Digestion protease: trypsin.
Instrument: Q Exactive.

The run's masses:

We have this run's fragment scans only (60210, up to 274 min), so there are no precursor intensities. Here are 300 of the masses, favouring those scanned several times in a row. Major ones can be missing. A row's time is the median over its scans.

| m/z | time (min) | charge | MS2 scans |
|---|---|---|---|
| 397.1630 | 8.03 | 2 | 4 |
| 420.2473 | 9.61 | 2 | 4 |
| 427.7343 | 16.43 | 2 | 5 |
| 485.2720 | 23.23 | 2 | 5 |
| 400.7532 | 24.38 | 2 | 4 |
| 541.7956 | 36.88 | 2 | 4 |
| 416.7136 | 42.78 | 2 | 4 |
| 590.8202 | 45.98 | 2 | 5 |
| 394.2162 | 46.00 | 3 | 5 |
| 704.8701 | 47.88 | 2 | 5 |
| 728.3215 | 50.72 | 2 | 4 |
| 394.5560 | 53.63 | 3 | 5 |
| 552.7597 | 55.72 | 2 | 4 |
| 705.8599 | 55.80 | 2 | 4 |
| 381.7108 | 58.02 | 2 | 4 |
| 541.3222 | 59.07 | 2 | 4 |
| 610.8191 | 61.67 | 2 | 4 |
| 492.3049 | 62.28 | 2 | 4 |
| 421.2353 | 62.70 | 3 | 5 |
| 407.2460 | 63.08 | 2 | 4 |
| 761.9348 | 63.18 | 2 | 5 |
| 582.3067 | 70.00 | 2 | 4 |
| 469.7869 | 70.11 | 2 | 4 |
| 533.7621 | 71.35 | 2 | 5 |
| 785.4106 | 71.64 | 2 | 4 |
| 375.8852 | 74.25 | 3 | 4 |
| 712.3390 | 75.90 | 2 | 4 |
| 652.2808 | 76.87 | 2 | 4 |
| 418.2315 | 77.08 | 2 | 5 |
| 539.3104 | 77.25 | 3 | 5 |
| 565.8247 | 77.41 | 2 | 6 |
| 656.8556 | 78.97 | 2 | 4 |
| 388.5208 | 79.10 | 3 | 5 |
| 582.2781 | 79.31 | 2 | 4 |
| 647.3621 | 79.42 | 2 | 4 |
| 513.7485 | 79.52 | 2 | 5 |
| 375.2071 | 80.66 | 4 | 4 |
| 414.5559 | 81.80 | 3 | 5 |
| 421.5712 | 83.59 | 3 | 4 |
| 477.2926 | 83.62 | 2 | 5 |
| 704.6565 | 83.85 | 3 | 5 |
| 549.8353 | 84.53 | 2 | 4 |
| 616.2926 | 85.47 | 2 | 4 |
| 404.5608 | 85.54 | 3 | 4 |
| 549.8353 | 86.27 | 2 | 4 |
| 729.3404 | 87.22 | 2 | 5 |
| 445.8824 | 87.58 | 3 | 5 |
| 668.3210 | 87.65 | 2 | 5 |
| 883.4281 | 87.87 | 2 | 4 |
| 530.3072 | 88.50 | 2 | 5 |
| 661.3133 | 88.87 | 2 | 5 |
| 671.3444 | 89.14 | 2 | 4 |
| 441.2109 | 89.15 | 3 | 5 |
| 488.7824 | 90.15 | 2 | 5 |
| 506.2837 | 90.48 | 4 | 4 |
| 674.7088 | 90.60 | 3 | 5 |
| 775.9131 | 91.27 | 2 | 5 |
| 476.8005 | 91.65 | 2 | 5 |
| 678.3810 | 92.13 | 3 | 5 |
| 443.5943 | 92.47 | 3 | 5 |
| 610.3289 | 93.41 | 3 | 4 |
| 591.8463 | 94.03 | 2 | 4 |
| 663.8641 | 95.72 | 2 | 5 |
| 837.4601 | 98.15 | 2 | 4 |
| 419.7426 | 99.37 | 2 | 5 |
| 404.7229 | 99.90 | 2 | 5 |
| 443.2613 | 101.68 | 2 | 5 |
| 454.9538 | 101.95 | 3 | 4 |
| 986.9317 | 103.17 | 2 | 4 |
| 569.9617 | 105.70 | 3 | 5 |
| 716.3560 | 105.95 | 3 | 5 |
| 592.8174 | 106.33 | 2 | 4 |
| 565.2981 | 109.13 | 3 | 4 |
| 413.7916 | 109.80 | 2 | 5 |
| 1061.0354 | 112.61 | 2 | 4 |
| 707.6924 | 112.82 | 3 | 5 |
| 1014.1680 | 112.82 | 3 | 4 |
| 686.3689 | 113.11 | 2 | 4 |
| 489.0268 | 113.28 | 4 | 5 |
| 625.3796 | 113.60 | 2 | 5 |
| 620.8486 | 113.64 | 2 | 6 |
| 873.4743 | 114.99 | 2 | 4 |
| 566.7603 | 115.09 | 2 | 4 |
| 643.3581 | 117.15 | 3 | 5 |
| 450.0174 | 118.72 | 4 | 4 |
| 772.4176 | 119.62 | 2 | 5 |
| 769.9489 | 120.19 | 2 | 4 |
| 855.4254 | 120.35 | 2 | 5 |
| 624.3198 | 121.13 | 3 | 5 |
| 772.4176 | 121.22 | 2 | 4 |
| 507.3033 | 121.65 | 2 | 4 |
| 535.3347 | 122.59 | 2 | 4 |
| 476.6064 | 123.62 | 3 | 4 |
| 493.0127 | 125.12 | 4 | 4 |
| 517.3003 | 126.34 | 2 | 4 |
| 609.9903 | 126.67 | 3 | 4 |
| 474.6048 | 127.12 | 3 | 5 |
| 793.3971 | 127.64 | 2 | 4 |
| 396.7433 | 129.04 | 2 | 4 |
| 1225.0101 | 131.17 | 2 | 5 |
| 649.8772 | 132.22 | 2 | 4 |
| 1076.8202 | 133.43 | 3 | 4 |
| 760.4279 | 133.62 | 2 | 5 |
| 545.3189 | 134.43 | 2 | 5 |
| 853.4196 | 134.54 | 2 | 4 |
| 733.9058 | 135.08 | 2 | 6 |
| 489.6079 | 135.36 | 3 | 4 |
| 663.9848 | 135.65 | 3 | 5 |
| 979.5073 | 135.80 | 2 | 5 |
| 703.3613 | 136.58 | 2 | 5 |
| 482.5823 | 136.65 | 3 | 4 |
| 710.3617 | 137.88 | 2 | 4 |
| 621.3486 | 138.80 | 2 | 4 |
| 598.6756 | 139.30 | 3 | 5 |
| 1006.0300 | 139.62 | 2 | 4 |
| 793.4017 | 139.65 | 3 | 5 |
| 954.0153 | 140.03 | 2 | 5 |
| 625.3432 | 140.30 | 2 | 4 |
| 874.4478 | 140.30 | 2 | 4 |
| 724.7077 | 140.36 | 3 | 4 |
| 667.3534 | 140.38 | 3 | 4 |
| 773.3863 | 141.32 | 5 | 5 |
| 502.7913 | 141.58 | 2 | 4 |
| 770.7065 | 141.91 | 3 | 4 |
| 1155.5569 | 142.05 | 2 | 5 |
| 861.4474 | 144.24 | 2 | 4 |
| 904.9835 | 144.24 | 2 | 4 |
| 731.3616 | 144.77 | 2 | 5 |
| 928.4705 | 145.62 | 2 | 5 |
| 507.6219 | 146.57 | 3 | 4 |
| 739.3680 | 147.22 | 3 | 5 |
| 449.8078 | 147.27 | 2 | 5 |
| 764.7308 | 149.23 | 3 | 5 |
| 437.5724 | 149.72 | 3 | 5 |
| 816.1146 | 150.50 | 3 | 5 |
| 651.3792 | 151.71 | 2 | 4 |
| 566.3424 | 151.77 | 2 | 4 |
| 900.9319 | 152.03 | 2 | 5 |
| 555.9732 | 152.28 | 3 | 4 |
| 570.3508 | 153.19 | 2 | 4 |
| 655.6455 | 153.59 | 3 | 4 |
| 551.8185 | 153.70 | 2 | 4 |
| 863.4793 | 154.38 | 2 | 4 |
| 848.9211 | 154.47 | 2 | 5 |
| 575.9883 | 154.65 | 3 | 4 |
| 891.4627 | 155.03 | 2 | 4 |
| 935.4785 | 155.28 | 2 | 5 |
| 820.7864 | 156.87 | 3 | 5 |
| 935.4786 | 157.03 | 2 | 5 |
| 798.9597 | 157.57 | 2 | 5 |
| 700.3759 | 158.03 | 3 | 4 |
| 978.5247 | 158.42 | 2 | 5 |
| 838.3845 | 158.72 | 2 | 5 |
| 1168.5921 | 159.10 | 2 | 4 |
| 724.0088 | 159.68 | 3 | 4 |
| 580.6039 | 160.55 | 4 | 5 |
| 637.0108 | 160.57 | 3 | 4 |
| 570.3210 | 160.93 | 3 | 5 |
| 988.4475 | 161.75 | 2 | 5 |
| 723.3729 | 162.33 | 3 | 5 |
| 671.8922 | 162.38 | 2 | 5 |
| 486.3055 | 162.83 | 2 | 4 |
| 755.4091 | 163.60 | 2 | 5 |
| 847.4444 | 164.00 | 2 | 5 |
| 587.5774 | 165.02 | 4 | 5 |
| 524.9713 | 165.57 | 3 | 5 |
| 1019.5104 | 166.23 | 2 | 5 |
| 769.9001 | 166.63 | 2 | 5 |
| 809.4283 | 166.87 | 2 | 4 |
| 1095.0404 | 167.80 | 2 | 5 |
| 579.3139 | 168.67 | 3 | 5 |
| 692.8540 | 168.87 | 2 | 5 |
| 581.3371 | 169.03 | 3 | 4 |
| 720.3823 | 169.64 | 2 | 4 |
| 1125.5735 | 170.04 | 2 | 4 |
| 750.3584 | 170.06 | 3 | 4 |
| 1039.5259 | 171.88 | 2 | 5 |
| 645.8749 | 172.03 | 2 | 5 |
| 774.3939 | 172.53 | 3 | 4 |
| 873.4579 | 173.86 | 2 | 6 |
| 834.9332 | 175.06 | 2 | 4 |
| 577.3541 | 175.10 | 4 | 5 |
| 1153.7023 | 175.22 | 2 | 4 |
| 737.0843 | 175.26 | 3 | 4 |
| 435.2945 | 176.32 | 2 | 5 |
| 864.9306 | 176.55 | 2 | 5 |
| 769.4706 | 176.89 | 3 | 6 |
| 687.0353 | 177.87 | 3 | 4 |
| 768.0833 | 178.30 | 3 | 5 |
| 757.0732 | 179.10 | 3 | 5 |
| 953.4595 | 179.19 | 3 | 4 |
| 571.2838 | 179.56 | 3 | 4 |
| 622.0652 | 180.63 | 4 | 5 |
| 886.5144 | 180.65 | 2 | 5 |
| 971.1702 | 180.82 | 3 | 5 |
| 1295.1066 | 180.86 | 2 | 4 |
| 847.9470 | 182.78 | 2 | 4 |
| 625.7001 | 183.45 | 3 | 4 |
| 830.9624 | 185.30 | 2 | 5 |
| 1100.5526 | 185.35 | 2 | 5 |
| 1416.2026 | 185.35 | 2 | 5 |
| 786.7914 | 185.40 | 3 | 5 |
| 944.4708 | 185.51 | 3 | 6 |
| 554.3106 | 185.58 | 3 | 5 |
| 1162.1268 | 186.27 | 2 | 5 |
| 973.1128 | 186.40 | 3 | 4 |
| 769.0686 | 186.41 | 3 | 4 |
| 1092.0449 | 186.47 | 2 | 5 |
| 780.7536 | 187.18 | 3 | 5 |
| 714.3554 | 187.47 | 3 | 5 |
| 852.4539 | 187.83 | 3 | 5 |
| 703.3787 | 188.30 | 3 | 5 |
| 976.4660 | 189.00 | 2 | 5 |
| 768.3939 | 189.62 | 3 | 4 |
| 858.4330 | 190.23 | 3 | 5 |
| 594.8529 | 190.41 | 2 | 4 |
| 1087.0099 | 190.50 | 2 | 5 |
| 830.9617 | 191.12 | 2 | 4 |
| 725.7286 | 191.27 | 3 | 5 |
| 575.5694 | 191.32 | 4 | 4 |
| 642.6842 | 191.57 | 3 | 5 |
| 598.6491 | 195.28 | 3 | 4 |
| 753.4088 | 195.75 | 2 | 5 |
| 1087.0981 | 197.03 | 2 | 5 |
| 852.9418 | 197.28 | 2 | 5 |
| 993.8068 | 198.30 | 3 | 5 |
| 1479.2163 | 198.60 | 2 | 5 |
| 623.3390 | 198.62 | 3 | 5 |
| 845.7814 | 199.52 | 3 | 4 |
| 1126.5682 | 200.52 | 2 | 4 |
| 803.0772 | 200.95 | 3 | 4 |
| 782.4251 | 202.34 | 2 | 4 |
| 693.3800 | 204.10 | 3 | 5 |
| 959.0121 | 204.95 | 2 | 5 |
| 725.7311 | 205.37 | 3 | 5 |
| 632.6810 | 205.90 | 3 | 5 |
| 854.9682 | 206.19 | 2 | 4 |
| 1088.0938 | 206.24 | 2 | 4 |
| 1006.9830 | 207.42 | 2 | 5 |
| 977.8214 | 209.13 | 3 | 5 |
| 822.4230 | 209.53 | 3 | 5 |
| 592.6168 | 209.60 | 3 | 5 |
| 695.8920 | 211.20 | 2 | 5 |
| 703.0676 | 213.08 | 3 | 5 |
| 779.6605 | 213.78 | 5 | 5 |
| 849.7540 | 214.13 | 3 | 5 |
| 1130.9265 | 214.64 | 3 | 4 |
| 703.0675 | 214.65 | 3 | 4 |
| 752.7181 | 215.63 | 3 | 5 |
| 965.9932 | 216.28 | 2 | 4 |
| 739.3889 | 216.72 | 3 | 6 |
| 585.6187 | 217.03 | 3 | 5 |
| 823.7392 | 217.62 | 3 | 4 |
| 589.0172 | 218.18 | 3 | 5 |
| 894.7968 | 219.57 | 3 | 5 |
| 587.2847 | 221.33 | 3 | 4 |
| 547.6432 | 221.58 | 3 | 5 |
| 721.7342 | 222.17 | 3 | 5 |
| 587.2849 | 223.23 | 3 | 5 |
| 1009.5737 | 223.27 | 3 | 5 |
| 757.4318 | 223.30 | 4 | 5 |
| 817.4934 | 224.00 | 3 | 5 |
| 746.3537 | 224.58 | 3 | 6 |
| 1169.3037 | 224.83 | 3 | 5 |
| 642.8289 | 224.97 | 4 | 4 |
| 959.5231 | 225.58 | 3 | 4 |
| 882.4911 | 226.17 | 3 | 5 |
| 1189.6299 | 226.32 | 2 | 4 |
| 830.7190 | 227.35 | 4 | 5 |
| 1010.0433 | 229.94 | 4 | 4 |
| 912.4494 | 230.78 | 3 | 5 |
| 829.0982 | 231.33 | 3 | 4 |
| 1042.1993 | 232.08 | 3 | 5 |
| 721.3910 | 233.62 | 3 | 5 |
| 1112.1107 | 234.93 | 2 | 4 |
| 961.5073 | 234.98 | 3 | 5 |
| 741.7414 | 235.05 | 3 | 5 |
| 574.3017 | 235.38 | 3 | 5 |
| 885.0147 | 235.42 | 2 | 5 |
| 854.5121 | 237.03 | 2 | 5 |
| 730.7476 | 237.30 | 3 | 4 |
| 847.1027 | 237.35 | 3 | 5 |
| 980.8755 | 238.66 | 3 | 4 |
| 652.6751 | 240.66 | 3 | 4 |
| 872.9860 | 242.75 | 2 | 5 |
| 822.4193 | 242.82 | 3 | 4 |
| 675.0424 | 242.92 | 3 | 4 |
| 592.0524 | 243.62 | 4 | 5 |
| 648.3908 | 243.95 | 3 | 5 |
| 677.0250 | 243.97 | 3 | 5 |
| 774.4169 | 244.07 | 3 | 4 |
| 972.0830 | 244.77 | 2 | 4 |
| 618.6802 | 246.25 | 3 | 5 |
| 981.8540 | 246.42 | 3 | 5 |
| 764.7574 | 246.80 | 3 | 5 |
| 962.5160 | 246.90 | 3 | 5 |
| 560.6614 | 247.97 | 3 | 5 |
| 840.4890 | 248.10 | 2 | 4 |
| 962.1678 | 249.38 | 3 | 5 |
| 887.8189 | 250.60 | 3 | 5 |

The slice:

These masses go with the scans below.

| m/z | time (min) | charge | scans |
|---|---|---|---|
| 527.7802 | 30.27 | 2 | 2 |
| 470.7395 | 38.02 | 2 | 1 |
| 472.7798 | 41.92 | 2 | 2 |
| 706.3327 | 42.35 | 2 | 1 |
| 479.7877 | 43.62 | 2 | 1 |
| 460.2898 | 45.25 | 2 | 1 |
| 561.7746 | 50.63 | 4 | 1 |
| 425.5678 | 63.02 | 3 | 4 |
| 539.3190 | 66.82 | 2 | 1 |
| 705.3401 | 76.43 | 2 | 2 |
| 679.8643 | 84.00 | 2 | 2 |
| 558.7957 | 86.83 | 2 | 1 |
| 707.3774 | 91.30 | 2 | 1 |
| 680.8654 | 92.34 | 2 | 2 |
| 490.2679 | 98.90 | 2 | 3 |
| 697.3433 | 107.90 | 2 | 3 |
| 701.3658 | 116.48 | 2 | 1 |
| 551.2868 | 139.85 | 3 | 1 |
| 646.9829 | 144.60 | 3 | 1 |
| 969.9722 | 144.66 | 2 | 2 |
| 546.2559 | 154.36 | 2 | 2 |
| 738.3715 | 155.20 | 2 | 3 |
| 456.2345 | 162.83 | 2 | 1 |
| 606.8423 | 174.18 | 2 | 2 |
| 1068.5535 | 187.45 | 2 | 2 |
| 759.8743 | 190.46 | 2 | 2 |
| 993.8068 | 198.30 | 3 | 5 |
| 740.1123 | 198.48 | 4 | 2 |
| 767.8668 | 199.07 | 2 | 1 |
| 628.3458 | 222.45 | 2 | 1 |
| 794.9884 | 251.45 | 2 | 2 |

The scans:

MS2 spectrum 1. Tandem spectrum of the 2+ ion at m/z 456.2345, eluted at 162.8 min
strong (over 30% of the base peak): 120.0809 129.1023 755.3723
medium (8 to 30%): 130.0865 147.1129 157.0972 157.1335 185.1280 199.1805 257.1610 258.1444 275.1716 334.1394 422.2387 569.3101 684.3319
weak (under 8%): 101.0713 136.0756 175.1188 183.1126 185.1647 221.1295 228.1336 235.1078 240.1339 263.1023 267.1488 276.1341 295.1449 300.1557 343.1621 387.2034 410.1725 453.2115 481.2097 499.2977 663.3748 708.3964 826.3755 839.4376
Rank 1: (+43.01)-IADFFQK
Chance of being right: 0.85
Fragment annotation:
| m/z | ion |
|---|---|
| 147.1129 | y1 |
| 275.1716 | y2 |
| 422.2387 | y3 |
| 569.3101 | y4 |
| 684.3319 | y5 |
| 755.3723 | y6 |
| 157.0972 | b1 |
| 228.1336 | b2 |
| 343.1621 | b3 |
| 130.0865 | y1-NH3 |
| 257.1610 | y2-H2O |
| 258.1444 | y2-NH3 |
| 129.1023 | a1 |
| 235.1078 | internal DF-CO |
| 263.1023 | internal DF |
| 267.1488 | internal FF-CO |
| 276.1341 | internal FQ |
| 295.1449 | internal FF |
| 334.1394 | internal ADF |
| 410.1725 | internal DFF |
| 481.2097 | internal ADFF |
| 101.0713 | Q immonium |
| 120.0809 | F immonium |

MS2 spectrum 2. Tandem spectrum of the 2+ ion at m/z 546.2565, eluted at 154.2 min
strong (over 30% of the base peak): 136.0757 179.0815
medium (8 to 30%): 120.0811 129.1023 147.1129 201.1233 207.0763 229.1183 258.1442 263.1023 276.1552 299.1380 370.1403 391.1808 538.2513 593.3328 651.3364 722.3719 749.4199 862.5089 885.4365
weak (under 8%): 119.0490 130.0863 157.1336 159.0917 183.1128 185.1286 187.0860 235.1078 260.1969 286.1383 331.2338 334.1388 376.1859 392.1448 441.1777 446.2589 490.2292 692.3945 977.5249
Rank 1: (+43.01)-YYAIFDEK
Chance of being right: 0.90
Fragment annotation:
| m/z | ion |
|---|---|
| 147.1129 | y1 |
| 276.1552 | y2 |
| 391.1808 | y3 |
| 538.2513 | y4 |
| 651.3364 | y5 |
| 722.3719 | y6 |
| 885.4365 | y7 |
| 207.0763 | b1 |
| 370.1403 | b2 |
| 441.1777 | b3 |
| 129.1023 | y1-H2O |
| 130.0863 | y1-NH3 |
| 258.1442 | y2-H2O |
| 179.0815 | a1 |
| 157.1336 | internal AI-CO |
| 185.1286 | internal AI |
| 235.1078 | internal YA |
| 263.1023 | internal FD |
| 376.1859 | internal IFD |
| 392.1448 | internal FDE |
| 120.0811 | F immonium |
| 136.0757 | Y immonium |

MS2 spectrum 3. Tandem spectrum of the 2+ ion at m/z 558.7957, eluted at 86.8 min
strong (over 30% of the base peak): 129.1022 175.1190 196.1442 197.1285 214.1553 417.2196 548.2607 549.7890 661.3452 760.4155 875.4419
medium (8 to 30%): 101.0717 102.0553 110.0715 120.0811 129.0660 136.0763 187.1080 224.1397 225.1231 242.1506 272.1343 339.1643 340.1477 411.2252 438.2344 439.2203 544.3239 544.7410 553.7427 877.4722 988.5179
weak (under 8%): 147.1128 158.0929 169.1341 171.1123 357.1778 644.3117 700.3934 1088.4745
Rank 1: QLDVLMGANR
Chance of being right: 0.99
Fragment annotation:
| m/z | ion |
|---|---|
| 175.1190 | y1 |
| 417.2196 | y4 |
| 548.2607 | y5 |
| 661.3452 | y6 |
| 760.4155 | y7 |
| 875.4419 | y8 |
| 988.5179 | y9 |
| 242.1506 | b2 |
| 357.1778 | b3 |
| 158.0929 | y1-NH3 |
| 272.1343 | y2-NH3 |
| 644.3117 | y6-NH3 |
| 224.1397 | b2-H2O |
| 225.1231 | b2-NH3 |
| 339.1643 | b3-H2O |
| 340.1477 | b3-NH3 |
| 438.2344 | b4-H2O |
| 439.2203 | b4-NH3 |
| 101.0717 | a1 |
| 214.1553 | a2 |
| 549.7890 | p-H2O++ |
| 129.0660 | internal GA |

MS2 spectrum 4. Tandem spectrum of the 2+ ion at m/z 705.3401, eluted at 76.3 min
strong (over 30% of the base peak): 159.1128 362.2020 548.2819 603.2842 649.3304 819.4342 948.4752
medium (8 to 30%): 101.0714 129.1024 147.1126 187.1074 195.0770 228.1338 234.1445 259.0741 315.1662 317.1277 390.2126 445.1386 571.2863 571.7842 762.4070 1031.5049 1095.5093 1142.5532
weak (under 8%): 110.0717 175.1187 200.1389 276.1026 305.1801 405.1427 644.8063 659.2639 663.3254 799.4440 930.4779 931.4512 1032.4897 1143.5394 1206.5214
Rank 1: SVQM(+15.99)EGLTWGASK
Chance of being right: 0.99
Fragment annotation:
| m/z | ion |
|---|---|
| 147.1126 | y1 |
| 234.1445 | y2 |
| 305.1801 | y3 |
| 362.2020 | y4 |
| 548.2819 | y5 |
| 649.3304 | y6 |
| 762.4070 | y7 |
| 819.4342 | y8 |
| 948.4752 | y9 |
| 1095.5093 | y10 |
| 187.1074 | b2 |
| 315.1662 | b3 |
| 129.1024 | y1-H2O |
| 931.4512 | y9-NH3 |
| 603.2842 | y11-H2O++ |
| 159.1128 | a2 |
| 200.1389 | internal VQ-CO |
| 228.1338 | internal VQ |
| 276.1026 | internal QM(+15.99) |
| 405.1427 | internal QM(+15.99)E |
| 101.0714 | Q immonium |

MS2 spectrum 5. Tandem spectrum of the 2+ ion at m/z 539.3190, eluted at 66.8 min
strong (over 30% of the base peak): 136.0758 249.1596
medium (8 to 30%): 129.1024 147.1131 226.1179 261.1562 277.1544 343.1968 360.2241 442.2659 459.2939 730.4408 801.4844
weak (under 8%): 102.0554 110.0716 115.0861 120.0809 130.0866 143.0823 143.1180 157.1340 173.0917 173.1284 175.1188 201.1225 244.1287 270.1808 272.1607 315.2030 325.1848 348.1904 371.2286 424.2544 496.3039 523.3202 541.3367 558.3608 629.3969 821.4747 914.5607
Rank 1: YLATAVVVNK
Chance of being right: 0.99
Fragment annotation:
| m/z | ion |
|---|---|
| 147.1131 | y1 |
| 261.1562 | y2 |
| 360.2241 | y3 |
| 459.2939 | y4 |
| 558.3608 | y5 |
| 629.3969 | y6 |
| 315.2030 | y6++ |
| 730.4408 | y7 |
| 801.4844 | y8 |
| 914.5607 | y9 |
| 277.1544 | b2 |
| 348.1904 | b3 |
| 129.1024 | y1-H2O |
| 130.0866 | y1-NH3 |
| 244.1287 | y2-NH3 |
| 343.1968 | y3-NH3 |
| 442.2659 | y4-NH3 |
| 541.3367 | y5-NH3 |
| 249.1596 | a2 |
| 173.0917 | internal AT |
| 270.1808 | internal AVV |
| 272.1607 | internal TAV |
| 371.2286 | internal TAVV |
| 136.0758 | Y immonium |

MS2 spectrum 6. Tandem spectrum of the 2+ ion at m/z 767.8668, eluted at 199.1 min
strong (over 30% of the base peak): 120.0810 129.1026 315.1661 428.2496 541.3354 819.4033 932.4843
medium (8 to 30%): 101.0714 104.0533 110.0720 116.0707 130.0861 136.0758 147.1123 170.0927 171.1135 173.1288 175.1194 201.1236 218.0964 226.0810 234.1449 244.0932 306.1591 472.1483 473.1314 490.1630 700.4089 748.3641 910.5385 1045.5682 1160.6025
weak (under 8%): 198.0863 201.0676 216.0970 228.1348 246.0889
Rank 1: QDMDILAALEEMR
Chance of being right: 0.99
Fragment annotation:
| m/z | ion |
|---|---|
| 175.1194 | y1 |
| 306.1591 | y2 |
| 748.3641 | y6 |
| 819.4033 | y7 |
| 932.4843 | y8 |
| 1045.5682 | y9 |
| 1160.6025 | y10 |
| 244.0932 | b2 |
| 490.1630 | b4 |
| 226.0810 | b2-H2O |
| 472.1483 | b4-H2O |
| 473.1314 | b4-NH3 |
| 101.0714 | a1 |
| 216.0970 | a2 |
| 104.0533 | M immonium |

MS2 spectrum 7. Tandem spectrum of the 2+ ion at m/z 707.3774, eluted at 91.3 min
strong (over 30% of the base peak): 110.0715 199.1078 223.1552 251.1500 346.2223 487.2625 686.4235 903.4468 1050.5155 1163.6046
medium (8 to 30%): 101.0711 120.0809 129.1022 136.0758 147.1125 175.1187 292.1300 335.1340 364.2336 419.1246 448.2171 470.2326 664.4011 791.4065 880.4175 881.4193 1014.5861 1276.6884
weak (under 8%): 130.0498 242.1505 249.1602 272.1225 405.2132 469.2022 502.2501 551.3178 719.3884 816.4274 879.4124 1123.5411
Rank 1: HLLFSVTEPSQR
Chance of being right: 0.99
Fragment annotation:
| m/z | ion |
|---|---|
| 175.1187 | y1 |
| 487.2625 | y4 |
| 816.4274 | y7 |
| 903.4468 | y8 |
| 1050.5155 | y9 |
| 1163.6046 | y10 |
| 1276.6884 | y11 |
| 251.1500 | b2 |
| 364.2336 | b3 |
| 470.2326 | y4-NH3 |
| 346.2223 | b3-H2O |
| 223.1552 | a2 |
| 101.0711 | Q immonium |
| 110.0715 | H immonium |
| 120.0809 | F immonium |

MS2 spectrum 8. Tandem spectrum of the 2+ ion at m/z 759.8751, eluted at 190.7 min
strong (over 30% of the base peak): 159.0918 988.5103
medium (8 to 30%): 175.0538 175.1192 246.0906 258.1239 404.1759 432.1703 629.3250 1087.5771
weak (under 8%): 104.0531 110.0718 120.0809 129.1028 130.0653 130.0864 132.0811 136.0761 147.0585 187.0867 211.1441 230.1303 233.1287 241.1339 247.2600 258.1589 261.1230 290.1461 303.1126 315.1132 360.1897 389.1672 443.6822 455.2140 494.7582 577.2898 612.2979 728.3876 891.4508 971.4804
Rank 1: (+43.01)-MAWVPYVPLEDR
Chance of being right: 0.90
Fragment annotation:
| m/z | ion |
|---|---|
| 175.1192 | y1 |
| 290.1461 | y2 |
| 629.3250 | y5 |
| 728.3876 | y6 |
| 891.4508 | y7 |
| 988.5103 | y8 |
| 494.7582 | y8++ |
| 1087.5771 | y9 |
| 175.0538 | b1 |
| 246.0906 | b2 |
| 432.1703 | b3 |
| 612.2979 | y5-NH3 |
| 971.4804 | y8-NH3 |
| 147.0585 | a1 |
| 404.1759 | a3 |
| 211.1441 | internal PL |
| 230.1303 | internal AW-CO |
| 233.1287 | internal PY-CO |
| 258.1239 | internal AW |
| 261.1230 | internal PY |
| 360.1897 | internal VPY |
| 455.2140 | internal PLED |
| 104.0531 | M immonium |
| 136.0761 | Y immonium |
| 159.0918 | W immonium |

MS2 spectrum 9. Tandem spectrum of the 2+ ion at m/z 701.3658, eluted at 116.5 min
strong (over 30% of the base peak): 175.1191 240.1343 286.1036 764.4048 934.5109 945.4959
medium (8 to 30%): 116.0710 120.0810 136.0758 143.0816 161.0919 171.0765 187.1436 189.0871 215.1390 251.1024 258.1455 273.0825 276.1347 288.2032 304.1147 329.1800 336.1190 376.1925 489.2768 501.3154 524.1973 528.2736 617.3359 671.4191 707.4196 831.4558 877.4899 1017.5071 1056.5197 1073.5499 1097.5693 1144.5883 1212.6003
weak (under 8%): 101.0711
Rank 1: (+43.01)-TLAQNC(+57.02)GLNVIR
Chance of being right: 0.85
Fragment annotation:
| m/z | ion |
|---|---|
| 175.1191 | y1 |
| 288.2032 | y2 |
| 501.3154 | y4 |
| 671.4191 | y6 |
| 831.4558 | y7 |
| 945.4959 | y8 |
| 1073.5499 | y9 |
| 1144.5883 | y10 |
| 258.1455 | b2 |
| 329.1800 | b3 |
| 1056.5197 | y9-NH3 |
| 240.1343 | b2-H2O |
| 101.0711 | Q immonium |

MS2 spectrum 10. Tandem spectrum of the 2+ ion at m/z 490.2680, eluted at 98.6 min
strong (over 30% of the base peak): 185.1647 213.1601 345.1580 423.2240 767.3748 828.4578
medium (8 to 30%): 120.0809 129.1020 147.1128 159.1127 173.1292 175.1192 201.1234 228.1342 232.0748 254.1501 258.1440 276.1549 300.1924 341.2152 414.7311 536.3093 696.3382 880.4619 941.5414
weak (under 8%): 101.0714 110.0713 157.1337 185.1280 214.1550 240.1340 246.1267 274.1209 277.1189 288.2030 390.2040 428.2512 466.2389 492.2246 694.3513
Rank 1: VLAC(+57.02)LFEK
Chance of being right: 0.99
Fragment annotation:
| m/z | ion |
|---|---|
| 147.1128 | y1 |
| 276.1549 | y2 |
| 423.2240 | y3 |
| 536.3093 | y4 |
| 696.3382 | y5 |
| 767.3748 | y6 |
| 880.4619 | y7 |
| 213.1601 | b2 |
| 129.1020 | y1-H2O |
| 258.1440 | y2-H2O |
| 185.1647 | a2 |
| 157.1337 | internal LA-CO |
| 185.1280 | internal LA |
| 232.0748 | internal AC(+57.02) |
| 246.1267 | internal C(+57.02)L-CO |
| 274.1209 | internal C(+57.02)L |
| 277.1189 | internal FE |
| 345.1580 | internal LAC(+57.02) |
| 390.2040 | internal LFE |
| 492.2246 | internal AC(+57.02)LF |
| 120.0809 | F immonium |

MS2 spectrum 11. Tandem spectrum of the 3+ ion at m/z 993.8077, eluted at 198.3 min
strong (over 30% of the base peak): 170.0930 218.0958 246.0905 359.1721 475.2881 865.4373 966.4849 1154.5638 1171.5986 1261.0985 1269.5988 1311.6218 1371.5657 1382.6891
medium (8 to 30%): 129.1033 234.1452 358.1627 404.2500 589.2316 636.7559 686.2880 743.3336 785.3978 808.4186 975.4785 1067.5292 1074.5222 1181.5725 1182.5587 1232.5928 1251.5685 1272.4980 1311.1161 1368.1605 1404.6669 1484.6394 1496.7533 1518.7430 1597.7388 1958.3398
Rank 1: NMITGTSQADC(+57.02)AVLIIDSTTGGFEAGISK with a sodium ion in place of a proton (+21.982 Da) (unlocalised)
Chance of being right: 0.90
Fragment annotation:
| m/z | ion |
|---|---|
| 234.1452 | y2 |
| 404.2500 | y4 |
| 475.2881 | y5 |
| 808.4186 | y8 |
| 865.4373 | y9 |
| 966.4849 | y10 |
| 1067.5292 | y11 |
| 1154.5638 | y12 |
| 1269.5988 | y13 |
| 1382.6891 | y14 |
| 1181.5725 | y23++ |
| 1311.1161 | y26++ |
| 246.0905 | b2 |
| 359.1721 | b3 |
| 1272.4980 | b12 |
| 1371.5657 | b13 |
| 1484.6394 | b14 |
| 1597.7388 | b15 |
| 129.1033 | y1-H2O |
| 1251.5685 | y13-H2O |
| 218.0958 | a2 |

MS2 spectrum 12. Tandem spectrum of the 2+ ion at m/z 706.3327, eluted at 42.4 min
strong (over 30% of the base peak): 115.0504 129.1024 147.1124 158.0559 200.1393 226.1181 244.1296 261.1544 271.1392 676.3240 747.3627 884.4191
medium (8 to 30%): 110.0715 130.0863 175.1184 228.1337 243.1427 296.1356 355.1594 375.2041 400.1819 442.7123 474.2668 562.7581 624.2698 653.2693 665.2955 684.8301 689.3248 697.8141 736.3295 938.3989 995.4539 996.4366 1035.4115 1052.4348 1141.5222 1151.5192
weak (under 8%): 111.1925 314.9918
Rank 1: (+43.01)-NIEQHASDNVNK
Chance of being right: 0.90
Fragment annotation:
| m/z | ion |
|---|---|
| 147.1124 | y1 |
| 261.1544 | y2 |
| 474.2668 | y4 |
| 676.3240 | y6 |
| 747.3627 | y7 |
| 884.4191 | y8 |
| 442.7123 | y8++ |
| 1141.5222 | y10 |
| 158.0559 | b1 |
| 271.1392 | b2 |
| 400.1819 | b3 |
| 665.2955 | b5 |
| 736.3295 | b6 |
| 938.3989 | b8 |
| 1052.4348 | b9 |
| 1151.5192 | b10 |
| 129.1024 | y1-H2O |
| 130.0863 | y1-NH3 |
| 244.1296 | y2-NH3 |
| 995.4539 | y9-NH3 |
| 562.7581 | y10-NH3++ |
| 1035.4115 | b9-NH3 |
| 624.2698 | b11-H2O++ |
| 243.1427 | a2 |
| 697.8141 | p-NH3++ |
| 296.1356 | internal HAS |
| 110.0715 | H immonium |

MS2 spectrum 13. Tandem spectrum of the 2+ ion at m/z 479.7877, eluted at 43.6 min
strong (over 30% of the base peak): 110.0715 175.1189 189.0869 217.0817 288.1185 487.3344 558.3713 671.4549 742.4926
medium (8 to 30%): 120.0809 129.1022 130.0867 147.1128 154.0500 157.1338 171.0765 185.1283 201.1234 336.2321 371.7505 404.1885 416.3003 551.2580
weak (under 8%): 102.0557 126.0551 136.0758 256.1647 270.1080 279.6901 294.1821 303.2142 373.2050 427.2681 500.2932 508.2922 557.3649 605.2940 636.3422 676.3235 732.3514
Rank 1: unassigned

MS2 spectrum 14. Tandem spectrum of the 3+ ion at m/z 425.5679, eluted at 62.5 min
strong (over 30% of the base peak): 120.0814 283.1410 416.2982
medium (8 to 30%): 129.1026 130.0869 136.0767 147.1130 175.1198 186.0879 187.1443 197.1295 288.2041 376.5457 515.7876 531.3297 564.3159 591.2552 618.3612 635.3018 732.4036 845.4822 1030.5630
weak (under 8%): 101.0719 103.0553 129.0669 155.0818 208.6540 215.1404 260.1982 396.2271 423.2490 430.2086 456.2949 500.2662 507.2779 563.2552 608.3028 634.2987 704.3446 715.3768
Rank 1: FPGQLNSDLRK
Chance of being right: 0.99
Fragment annotation:
| m/z | ion |
|---|---|
| 147.1130 | y1 |
| 416.2982 | y3 |
| 208.6540 | y3++ |
| 531.3297 | y4 |
| 618.3612 | y5 |
| 732.4036 | y6 |
| 845.4822 | y7 |
| 423.2490 | y7++ |
| 1030.5630 | y9 |
| 515.7876 | y9++ |
| 564.3159 | y10++ |
| 376.5457 | y10+++ |
| 430.2086 | b4 |
| 129.1026 | y1-H2O |
| 130.0869 | y1-NH3 |
| 715.3768 | y6-NH3 |
| 507.2779 | y9-NH3++ |
| 155.0818 | internal PG |
| 186.0879 | internal GQ |
| 283.1410 | internal PGQ |
| 396.2271 | internal PGQL |
| 101.0719 | Q immonium |
| 120.0814 | F immonium |

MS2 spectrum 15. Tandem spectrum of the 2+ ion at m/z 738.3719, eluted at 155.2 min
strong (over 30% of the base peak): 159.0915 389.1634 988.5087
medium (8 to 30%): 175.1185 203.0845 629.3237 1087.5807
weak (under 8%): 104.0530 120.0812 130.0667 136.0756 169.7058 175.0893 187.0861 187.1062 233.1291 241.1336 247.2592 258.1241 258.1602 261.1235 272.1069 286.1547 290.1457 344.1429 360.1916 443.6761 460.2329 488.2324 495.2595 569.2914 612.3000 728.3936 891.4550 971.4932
Against scan 8, this peptide measures about 43.01 Da lighter. Recurring here: that scan's y1, y2, y5, y6, y7, y8 and y9. Shifted by that mass: that scan's b2 to 203.0845, b3 to 389.1634.
Rank 1: MAWVPYVPLEDR
Chance of being right: 0.99
Fragment annotation:
| m/z | ion |
|---|---|
| 175.1185 | y1 |
| 290.1457 | y2 |
| 629.3237 | y5 |
| 728.3936 | y6 |
| 891.4550 | y7 |
| 988.5087 | y8 |
| 1087.5807 | y9 |
| 203.0845 | b2 |
| 389.1634 | b3 |
| 488.2324 | b4 |
| 612.3000 | y5-NH3 |
| 175.0893 | a2 |
| 233.1291 | internal PY-CO |
| 258.1241 | internal AW |
| 258.1602 | internal WV-CO |
| 261.1235 | internal PY |
| 286.1547 | internal WV |
| 360.1916 | internal VPY |
| 104.0530 | M immonium |
| 136.0756 | Y immonium |
| 159.0915 | W immonium |

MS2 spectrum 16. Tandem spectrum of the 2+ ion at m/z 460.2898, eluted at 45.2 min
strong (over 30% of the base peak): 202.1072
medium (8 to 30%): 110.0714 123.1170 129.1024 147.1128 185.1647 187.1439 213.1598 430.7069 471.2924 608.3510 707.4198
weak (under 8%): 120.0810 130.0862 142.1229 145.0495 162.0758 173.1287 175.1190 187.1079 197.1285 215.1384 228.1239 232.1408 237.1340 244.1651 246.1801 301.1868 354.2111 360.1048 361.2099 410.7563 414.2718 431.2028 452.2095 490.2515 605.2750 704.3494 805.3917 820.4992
Rank 1: VLVHGIGPK
Chance of being right: 0.99
Fragment annotation:
| m/z | ion |
|---|---|
| 147.1128 | y1 |
| 244.1651 | y2 |
| 301.1868 | y3 |
| 414.2718 | y4 |
| 471.2924 | y5 |
| 608.3510 | y6 |
| 707.4198 | y7 |
| 354.2111 | y7++ |
| 820.4992 | y8 |
| 410.7563 | y8++ |
| 213.1598 | b2 |
| 129.1024 | y1-H2O |
| 130.0862 | y1-NH3 |
| 185.1647 | a2 |
| 110.0714 | H immonium |

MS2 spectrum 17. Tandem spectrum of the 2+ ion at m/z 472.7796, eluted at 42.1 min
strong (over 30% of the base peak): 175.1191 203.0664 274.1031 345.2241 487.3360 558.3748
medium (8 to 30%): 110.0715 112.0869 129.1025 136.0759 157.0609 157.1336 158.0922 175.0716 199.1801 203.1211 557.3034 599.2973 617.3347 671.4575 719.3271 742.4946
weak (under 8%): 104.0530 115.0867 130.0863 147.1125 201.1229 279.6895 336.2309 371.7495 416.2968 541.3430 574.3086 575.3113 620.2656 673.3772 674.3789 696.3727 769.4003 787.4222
Rank 1: SDAIAALKR
Chance of being right: 0.99
Fragment annotation:
| m/z | ion |
|---|---|
| 175.1191 | y1 |
| 416.2968 | y3 |
| 487.3360 | y4 |
| 558.3748 | y5 |
| 279.6895 | y5++ |
| 671.4575 | y6 |
| 336.2309 | y6++ |
| 742.4946 | y7 |
| 371.7495 | y7++ |
| 203.0664 | b2 |
| 274.1031 | b3 |
| 158.0922 | y1-NH3 |
| 541.3430 | y5-NH3 |
| 175.0716 | a2 |
| 112.0869 | R-NH3 immonium |

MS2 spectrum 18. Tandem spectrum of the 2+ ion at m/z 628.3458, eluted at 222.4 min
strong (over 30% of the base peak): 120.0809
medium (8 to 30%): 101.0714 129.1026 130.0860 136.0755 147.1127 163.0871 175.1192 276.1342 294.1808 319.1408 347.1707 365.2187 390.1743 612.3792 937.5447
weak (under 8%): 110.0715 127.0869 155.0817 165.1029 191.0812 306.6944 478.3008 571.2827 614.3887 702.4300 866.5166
Rank 1: (+43.01)-FQAFQLLAFK
Chance of being right: 0.90
Fragment annotation:
| m/z | ion |
|---|---|
| 147.1127 | y1 |
| 294.1808 | y2 |
| 365.2187 | y3 |
| 478.3008 | y4 |
| 866.5166 | y7 |
| 937.5447 | y8 |
| 191.0812 | b1 |
| 319.1408 | b2 |
| 390.1743 | b3 |
| 129.1026 | y1-H2O |
| 130.0860 | y1-NH3 |
| 163.0871 | a1 |
| 276.1342 | internal FQ |
| 347.1707 | internal QAF |
| 101.0714 | Q immonium |
| 120.0809 | F immonium |

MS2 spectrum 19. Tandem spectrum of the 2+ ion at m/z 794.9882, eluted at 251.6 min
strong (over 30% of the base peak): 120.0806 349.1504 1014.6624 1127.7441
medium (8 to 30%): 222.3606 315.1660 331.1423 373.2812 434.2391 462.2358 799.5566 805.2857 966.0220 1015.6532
Rank 1: FSNIISQTLLVLLK
Chance of being right: 0.90
Fragment annotation:
| m/z | ion |
|---|---|
| 373.2812 | y3 |
| 799.5566 | y7 |
| 1014.6624 | y9 |
| 1127.7441 | y10 |
| 349.1504 | b3 |
| 462.2358 | b4 |
| 331.1423 | b3-H2O |
| 434.2391 | a4 |
| 315.1660 | internal SNI |
| 120.0806 | F immonium |

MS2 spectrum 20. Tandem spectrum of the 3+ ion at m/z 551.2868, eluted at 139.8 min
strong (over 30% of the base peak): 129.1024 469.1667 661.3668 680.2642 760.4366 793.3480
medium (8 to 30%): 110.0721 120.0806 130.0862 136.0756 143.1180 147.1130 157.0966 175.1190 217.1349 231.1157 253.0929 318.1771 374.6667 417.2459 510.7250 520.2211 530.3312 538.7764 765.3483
Rank 1: DHTDPNIVVMLVGNK
Chance of being right: 0.99
Fragment annotation:
| m/z | ion |
|---|---|
| 147.1130 | y1 |
| 318.1771 | y3 |
| 417.2459 | y4 |
| 530.3312 | y5 |
| 661.3668 | y6 |
| 760.4366 | y7 |
| 253.0929 | b2 |
| 469.1667 | b4 |
| 680.2642 | b6 |
| 793.3480 | b7 |
| 129.1024 | y1-H2O |
| 130.0862 | y1-NH3 |
| 765.3483 | a7 |
| 157.0966 | internal VG |
| 231.1157 | internal VM |
| 110.0721 | H immonium |

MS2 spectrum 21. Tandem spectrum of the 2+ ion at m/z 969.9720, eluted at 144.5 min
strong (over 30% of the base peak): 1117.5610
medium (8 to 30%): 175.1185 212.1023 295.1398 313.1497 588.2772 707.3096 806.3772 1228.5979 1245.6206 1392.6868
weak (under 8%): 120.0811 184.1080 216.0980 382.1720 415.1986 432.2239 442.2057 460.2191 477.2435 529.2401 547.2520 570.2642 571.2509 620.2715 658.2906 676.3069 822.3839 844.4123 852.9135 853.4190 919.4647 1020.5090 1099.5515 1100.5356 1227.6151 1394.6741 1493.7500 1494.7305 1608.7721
Rank 1: FSPNTFQPTIVSGSWDR
Chance of being right: 0.99
Fragment annotation:
| m/z | ion |
|---|---|
| 175.1185 | y1 |
| 620.2715 | y5 |
| 707.3096 | y6 |
| 806.3772 | y7 |
| 919.4647 | y8 |
| 1020.5090 | y9 |
| 1117.5610 | y10 |
| 1245.6206 | y11 |
| 1392.6868 | y12 |
| 852.9135 | y15++ |
| 547.2520 | b5 |
| 822.3839 | b7 |
| 1099.5515 | y10-H2O |
| 1100.5356 | y10-NH3 |
| 1227.6151 | y11-H2O |
| 1228.5979 | y11-NH3 |
| 844.4123 | y15-NH3++ |
| 529.2401 | b5-H2O |
| 676.3069 | b6-H2O |
| 184.1080 | internal PN-CO |
| 212.1023 | internal PN |
| 216.0980 | internal NT |
| 295.1398 | internal PNT-H2O |
| 313.1497 | internal PNT |
| 460.2191 | internal PNTF |
| 588.2772 | internal PNTFQ |
| 120.0811 | F immonium |
| 853.4190 | y15++ isotope |

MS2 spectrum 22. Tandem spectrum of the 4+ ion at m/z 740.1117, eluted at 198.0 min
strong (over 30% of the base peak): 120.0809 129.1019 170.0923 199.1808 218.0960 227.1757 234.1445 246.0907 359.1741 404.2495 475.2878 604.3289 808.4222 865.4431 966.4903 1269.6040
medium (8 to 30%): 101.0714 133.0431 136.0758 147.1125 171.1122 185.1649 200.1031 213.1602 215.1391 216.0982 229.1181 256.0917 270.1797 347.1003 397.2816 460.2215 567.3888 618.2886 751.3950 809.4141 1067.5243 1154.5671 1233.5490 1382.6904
Relative to scan 11, the neutral mass is about 21.98 Da lighter. Shared peaks include scan 11's y5, y8, y9, y10, y11, y12, y13 and y14.
Rank 1: NMITGTSQADC(+57.02)AVLIIDSTTGGFEAGISK
Chance of being right: 0.99
Fragment annotation:
| m/z | ion |
|---|---|
| 147.1125 | y1 |
| 234.1445 | y2 |
| 404.2495 | y4 |
| 475.2878 | y5 |
| 604.3289 | y6 |
| 751.3950 | y7 |
| 808.4222 | y8 |
| 865.4431 | y9 |
| 966.4903 | y10 |
| 1067.5243 | y11 |
| 1154.5671 | y12 |
| 1269.6040 | y13 |
| 1382.6904 | y14 |
| 246.0907 | b2 |
| 359.1741 | b3 |
| 460.2215 | b4 |
| 618.2886 | b6 |
| 129.1019 | y1-H2O |
| 218.0960 | a2 |
| 171.1122 | internal AV |
| 185.1649 | internal VL-CO |
| 199.1808 | internal LI-CO |
| 200.1031 | internal QA |
| 213.1602 | internal VL |
| 215.1391 | internal IT |
| 216.0982 | internal SQ |
| 227.1757 | internal LI |
| 229.1181 | internal ID |
| 347.1003 | internal ADC(+57.02) |
| 397.2816 | internal AVLI |
| 101.0714 | Q immonium |
| 120.0809 | F immonium |
| 133.0431 | C(cam) immonium |

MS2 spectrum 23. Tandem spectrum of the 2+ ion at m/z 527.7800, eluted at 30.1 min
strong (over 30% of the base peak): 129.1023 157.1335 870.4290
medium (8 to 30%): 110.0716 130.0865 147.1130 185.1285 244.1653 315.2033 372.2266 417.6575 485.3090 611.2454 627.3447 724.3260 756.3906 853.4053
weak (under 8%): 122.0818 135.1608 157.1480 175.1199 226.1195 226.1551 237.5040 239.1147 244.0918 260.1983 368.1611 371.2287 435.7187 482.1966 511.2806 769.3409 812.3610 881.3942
Rank 1: AINETHELK
Chance of being right: 0.90
Fragment annotation:
| m/z | ion |
|---|---|
| 147.1130 | y1 |
| 260.1983 | y2 |
| 627.3447 | y5 |
| 756.3906 | y6 |
| 870.4290 | y7 |
| 435.7187 | y7++ |
| 185.1285 | b2 |
| 129.1023 | y1-H2O |
| 130.0865 | y1-NH3 |
| 371.2287 | y3-H2O |
| 853.4053 | y7-NH3 |
| 157.1335 | a2 |
| 239.1147 | internal TH |
| 244.0918 | internal NE |
| 482.1966 | internal NETH |
| 110.0716 | H immonium |

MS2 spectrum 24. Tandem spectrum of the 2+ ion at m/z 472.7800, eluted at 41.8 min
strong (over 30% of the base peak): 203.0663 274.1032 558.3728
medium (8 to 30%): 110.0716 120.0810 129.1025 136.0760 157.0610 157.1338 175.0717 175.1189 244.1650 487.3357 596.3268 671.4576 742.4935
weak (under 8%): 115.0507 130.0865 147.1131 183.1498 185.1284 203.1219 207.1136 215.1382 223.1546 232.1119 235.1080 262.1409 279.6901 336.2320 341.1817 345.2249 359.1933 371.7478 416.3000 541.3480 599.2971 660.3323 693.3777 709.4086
Same precursor as scan 17 and at about the same time. Shared peaks include that scan's y3, y4, y5, y5++, y6, y6++, y7 and y7++.
Rank 1: SDAIAALKR
Chance of being right: 0.99
Fragment annotation:
| m/z | ion |
|---|---|
| 175.1189 | y1 |
| 416.3000 | y3 |
| 487.3357 | y4 |
| 558.3728 | y5 |
| 279.6901 | y5++ |
| 671.4576 | y6 |
| 336.2320 | y6++ |
| 742.4935 | y7 |
| 371.7478 | y7++ |
| 203.0663 | b2 |
| 274.1032 | b3 |
| 541.3480 | y5-NH3 |
| 175.0717 | a2 |
| 157.1338 | internal AI-CO |
| 185.1284 | internal AI |

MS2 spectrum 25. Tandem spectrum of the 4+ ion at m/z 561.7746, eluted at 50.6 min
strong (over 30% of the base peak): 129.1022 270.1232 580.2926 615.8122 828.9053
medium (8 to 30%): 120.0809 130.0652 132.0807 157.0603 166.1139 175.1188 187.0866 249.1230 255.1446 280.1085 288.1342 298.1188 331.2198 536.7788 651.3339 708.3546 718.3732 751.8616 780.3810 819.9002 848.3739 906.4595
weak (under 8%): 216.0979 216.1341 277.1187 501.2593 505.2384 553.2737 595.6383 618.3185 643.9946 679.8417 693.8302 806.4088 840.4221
Rank 1: EWGSKPGSGGAASAQNEAIDRR
Chance of being right: 0.99
Fragment annotation:
| m/z | ion |
|---|---|
| 175.1188 | y1 |
| 331.2198 | y2 |
| 166.1139 | y2++ |
| 501.2593 | y8++ |
| 536.7788 | y9++ |
| 580.2926 | y10++ |
| 615.8122 | y11++ |
| 651.3339 | y12++ |
| 679.8417 | y13++ |
| 708.3546 | y14++ |
| 751.8616 | y15++ |
| 780.3810 | y16++ |
| 828.9053 | y17++ |
| 595.6383 | y18+++ |
| 819.9002 | y17-H2O++ |
| 298.1188 | b2-H2O |
| 288.1342 | a2 |
| 216.1341 | internal SK |

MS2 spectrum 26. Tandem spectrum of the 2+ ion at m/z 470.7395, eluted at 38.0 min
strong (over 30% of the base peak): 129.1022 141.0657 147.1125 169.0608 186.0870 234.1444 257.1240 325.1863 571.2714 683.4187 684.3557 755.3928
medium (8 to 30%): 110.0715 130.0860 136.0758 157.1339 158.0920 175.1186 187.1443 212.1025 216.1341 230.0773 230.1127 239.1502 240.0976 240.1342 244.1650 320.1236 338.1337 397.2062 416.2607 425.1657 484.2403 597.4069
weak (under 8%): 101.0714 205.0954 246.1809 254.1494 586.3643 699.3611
Rank 1: ANAISSYSK
Chance of being right: 0.99
Fragment annotation:
| m/z | ion |
|---|---|
| 147.1125 | y1 |
| 234.1444 | y2 |
| 397.2062 | y3 |
| 484.2403 | y4 |
| 571.2714 | y5 |
| 684.3557 | y6 |
| 755.3928 | y7 |
| 186.0870 | b2 |
| 257.1240 | b3 |
| 129.1022 | y1-H2O |
| 130.0860 | y1-NH3 |
| 216.1341 | y2-H2O |
| 169.0608 | b2-NH3 |
| 240.0976 | b3-NH3 |
| 158.0920 | a2 |
| 320.1236 | internal SSY-H2O |
| 338.1337 | internal SSY |
| 425.1657 | internal SSYS |
| 136.0758 | Y immonium |

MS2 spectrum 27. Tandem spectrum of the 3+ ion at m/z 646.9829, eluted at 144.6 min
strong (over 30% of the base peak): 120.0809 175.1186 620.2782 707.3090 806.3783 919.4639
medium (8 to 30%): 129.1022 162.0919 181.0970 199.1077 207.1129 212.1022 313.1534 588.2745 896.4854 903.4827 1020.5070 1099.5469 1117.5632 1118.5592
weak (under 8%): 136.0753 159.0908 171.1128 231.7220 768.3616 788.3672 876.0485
The same neutral mass as scan 21, in a different charge state and at about the same time. Recurring here: that scan's y1, y5, y6, y7, y8, y9 and y10.
Rank 1: FSPNTFQPTIVSGSWDR
Chance of being right: 0.90
Fragment annotation:
| m/z | ion |
|---|---|
| 175.1186 | y1 |
| 620.2782 | y5 |
| 707.3090 | y6 |
| 806.3783 | y7 |
| 919.4639 | y8 |
| 1020.5070 | y9 |
| 1117.5632 | y10 |
| 788.3672 | y7-H2O |
| 1099.5469 | y10-H2O |
| 207.1129 | a2 |
| 171.1128 | internal PT-CO |
| 181.0970 | internal PT-H2O |
| 199.1077 | internal PT |
| 212.1022 | internal PN |
| 588.2745 | internal PNTFQ |
| 120.0809 | F immonium |
| 159.0908 | W immonium |
| 1118.5592 | y10 isotope |

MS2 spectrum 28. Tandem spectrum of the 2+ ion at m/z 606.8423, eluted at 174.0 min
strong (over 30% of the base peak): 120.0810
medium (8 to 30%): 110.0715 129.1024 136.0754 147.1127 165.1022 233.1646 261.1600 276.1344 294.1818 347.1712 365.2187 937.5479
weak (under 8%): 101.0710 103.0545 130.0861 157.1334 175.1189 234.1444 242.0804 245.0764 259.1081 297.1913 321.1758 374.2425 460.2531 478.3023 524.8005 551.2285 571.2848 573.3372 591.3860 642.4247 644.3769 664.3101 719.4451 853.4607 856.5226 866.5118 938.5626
Against scan 18, the neutral mass is about 43.01 Da lighter. Recurring here: that scan's y1, y2, y3, y4, y7 and y8. Shifted by that mass: that scan's b2 to 276.1344, b3 to 347.1712.
Rank 1: FQAFQLLAFK
Chance of being right: 0.99
Fragment annotation:
| m/z | ion |
|---|---|
| 147.1127 | y1 |
| 294.1818 | y2 |
| 365.2187 | y3 |
| 478.3023 | y4 |
| 591.3860 | y5 |
| 719.4451 | y6 |
| 866.5118 | y7 |
| 937.5479 | y8 |
| 276.1344 | b2 |
| 347.1712 | b3 |
| 129.1024 | y1-H2O |
| 130.0861 | y1-NH3 |
| 259.1081 | b2-NH3 |
| 460.2531 | internal AFQL |
| 101.0710 | Q immonium |
| 120.0810 | F immonium |

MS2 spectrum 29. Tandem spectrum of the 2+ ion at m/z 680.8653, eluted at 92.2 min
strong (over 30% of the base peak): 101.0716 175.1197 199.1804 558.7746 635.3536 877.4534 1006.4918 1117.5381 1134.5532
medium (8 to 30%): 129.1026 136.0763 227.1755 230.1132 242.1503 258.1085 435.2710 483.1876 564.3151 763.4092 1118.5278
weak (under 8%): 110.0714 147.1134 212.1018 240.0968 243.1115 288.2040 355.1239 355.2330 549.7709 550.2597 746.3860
Rank 1: LIQENQAEFLR
Chance of being right: 0.99
Fragment annotation:
| m/z | ion |
|---|---|
| 175.1197 | y1 |
| 288.2040 | y2 |
| 435.2710 | y3 |
| 564.3151 | y4 |
| 635.3536 | y5 |
| 763.4092 | y6 |
| 877.4534 | y7 |
| 1006.4918 | y8 |
| 1134.5532 | y9 |
| 227.1755 | b2 |
| 355.2330 | b3 |
| 746.3860 | y6-NH3 |
| 1117.5381 | y9-NH3 |
| 558.7746 | y9-H2O++ |
| 199.1804 | a2 |
| 230.1132 | internal QE-CO |
| 240.0968 | internal QE-H2O |
| 242.1503 | internal IQ |
| 258.1085 | internal QE |
| 101.0716 | Q immonium |

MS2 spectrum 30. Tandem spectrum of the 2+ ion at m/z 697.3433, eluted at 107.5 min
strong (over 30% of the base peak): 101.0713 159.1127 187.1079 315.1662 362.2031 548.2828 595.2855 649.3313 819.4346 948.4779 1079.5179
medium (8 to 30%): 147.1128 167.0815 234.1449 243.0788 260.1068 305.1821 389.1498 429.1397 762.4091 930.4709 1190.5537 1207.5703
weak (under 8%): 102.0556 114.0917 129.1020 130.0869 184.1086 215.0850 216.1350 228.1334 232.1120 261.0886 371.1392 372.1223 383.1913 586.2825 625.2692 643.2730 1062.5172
Against scan 4, the neutral mass is about 15.99 Da lighter. The peaks in common include that scan's y2, y3, y4, y5, y6, y7, y8 and y9. Shifted by that mass: scan 4's y10 to 1079.5179.
Rank 1: SVQMEGLTWGASK
Chance of being right: 0.99
Fragment annotation:
| m/z | ion |
|---|---|
| 147.1128 | y1 |
| 234.1449 | y2 |
| 305.1821 | y3 |
| 362.2031 | y4 |
| 548.2828 | y5 |
| 649.3313 | y6 |
| 762.4091 | y7 |
| 819.4346 | y8 |
| 948.4779 | y9 |
| 1079.5179 | y10 |
| 1207.5703 | y11 |
| 187.1079 | b2 |
| 315.1662 | b3 |
| 129.1020 | y1-H2O |
| 130.0869 | y1-NH3 |
| 216.1350 | y2-H2O |
| 930.4709 | y9-H2O |
| 1190.5537 | y11-NH3 |
| 595.2855 | y11-H2O++ |
| 159.1127 | a2 |
| 228.1334 | internal VQ |
| 232.1120 | internal QM-CO |
| 243.0788 | internal ME-H2O |
| 260.1068 | internal QM |
| 261.0886 | internal ME |
| 371.1392 | internal QME-H2O |
| 389.1498 | internal QME |
| 101.0713 | Q immonium |
| 102.0556 | E immonium |

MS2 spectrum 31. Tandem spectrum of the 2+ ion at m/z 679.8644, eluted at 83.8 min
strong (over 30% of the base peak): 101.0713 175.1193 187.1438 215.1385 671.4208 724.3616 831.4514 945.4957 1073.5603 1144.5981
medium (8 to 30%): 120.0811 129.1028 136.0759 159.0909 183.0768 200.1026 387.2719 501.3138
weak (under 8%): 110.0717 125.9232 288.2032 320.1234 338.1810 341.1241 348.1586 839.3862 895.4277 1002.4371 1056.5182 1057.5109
Relative to scan 9, this peptide measures about 43.00 Da lighter. Recurring here: that scan's y1, y2, y4, y6, y7, y8, y9 and y10. Moved by the same mass: scan 9's b2 to 215.1385.
Rank 1: TLAQNC(+57.02)GLNVIR
Chance of being right: 0.99
Fragment annotation:
| m/z | ion |
|---|---|
| 175.1193 | y1 |
| 288.2032 | y2 |
| 387.2719 | y3 |
| 501.3138 | y4 |
| 671.4208 | y6 |
| 831.4514 | y7 |
| 945.4957 | y8 |
| 1073.5603 | y9 |
| 1144.5981 | y10 |
| 215.1385 | b2 |
| 1056.5182 | y9-NH3 |
| 187.1438 | a2 |
| 200.1026 | internal AQ |
| 101.0713 | Q immonium |

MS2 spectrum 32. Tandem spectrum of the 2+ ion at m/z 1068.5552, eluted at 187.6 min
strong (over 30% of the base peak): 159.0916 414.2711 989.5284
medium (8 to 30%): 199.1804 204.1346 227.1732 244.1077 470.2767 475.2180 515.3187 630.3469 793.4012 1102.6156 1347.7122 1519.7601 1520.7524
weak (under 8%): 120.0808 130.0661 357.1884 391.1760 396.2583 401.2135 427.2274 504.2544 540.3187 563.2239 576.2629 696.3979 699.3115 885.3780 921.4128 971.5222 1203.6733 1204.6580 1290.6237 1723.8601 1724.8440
Rank 1: IIWGFGDGSTIPVYDTPLGK
Chance of being right: 0.99
Fragment annotation:
| m/z | ion |
|---|---|
| 204.1346 | y2 |
| 414.2711 | y4 |
| 515.3187 | y5 |
| 630.3469 | y6 |
| 793.4012 | y7 |
| 989.5284 | y9 |
| 1102.6156 | y10 |
| 1203.6733 | y11 |
| 1347.7122 | y13 |
| 1519.7601 | y15 |
| 1723.8601 | y17 |
| 227.1732 | b2 |
| 470.2767 | b4 |
| 396.2583 | y4-H2O |
| 971.5222 | y9-H2O |
| 199.1804 | a2 |
| 244.1077 | internal WG |
| 391.1760 | internal WGF |
| 475.2180 | internal PVYD |
| 576.2629 | internal PVYDT |
| 120.0808 | F immonium |
| 159.0916 | W immonium |
| 1520.7524 | y15 isotope |

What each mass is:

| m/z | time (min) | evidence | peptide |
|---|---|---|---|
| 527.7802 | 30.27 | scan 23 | AINETHELK |
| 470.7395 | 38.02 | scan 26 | ANAISSYSK |
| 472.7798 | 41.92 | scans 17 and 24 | SDAIAALKR |
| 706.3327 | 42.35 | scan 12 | (+43.01)-NIEQHASDNVNK |
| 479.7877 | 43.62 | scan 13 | unknown |
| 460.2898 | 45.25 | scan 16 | VLVHGIGPK |
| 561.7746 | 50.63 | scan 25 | EWGSKPGSGGAASAQNEAIDRR |
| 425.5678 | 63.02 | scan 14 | FPGQLNSDLRK |
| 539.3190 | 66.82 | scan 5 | YLATAVVVNK |
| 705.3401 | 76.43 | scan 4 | SVQM(+15.99)EGLTWGASK |
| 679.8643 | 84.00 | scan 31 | TLAQNC(+57.02)GLNVIR |
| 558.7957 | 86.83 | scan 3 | QLDVLMGANR |
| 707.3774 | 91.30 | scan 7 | HLLFSVTEPSQR |
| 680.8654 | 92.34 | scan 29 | LIQENQAEFLR |
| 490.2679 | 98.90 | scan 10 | VLAC(+57.02)LFEK |
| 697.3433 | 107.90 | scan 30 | SVQMEGLTWGASK |
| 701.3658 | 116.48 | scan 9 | (+43.01)-TLAQNC(+57.02)GLNVIR |
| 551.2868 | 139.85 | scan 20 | DHTDPNIVVMLVGNK |
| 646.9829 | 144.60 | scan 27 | FSPNTFQPTIVSGSWDR |
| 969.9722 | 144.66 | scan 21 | FSPNTFQPTIVSGSWDR |
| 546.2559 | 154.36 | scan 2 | (+43.01)-YYAIFDEK |
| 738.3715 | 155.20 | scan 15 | MAWVPYVPLEDR |
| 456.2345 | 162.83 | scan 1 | (+43.01)-IADFFQK |
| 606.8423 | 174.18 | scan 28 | FQAFQLLAFK |
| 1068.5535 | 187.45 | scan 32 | IIWGFGDGSTIPVYDTPLGK |
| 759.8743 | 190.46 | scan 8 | (+43.01)-MAWVPYVPLEDR |
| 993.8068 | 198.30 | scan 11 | NMITGTSQADC(+57.02)AVLIIDSTTGGFEAGISK with a sodium ion in place of a proton (+21.982 Da) (unlocalised) |
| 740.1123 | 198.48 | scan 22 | NMITGTSQADC(+57.02)AVLIIDSTTGGFEAGISK |
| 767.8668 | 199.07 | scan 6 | QDMDILAALEEMR |
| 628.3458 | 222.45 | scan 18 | (+43.01)-FQAFQLLAFK |
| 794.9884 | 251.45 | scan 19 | FSNIISQTLLVLLK |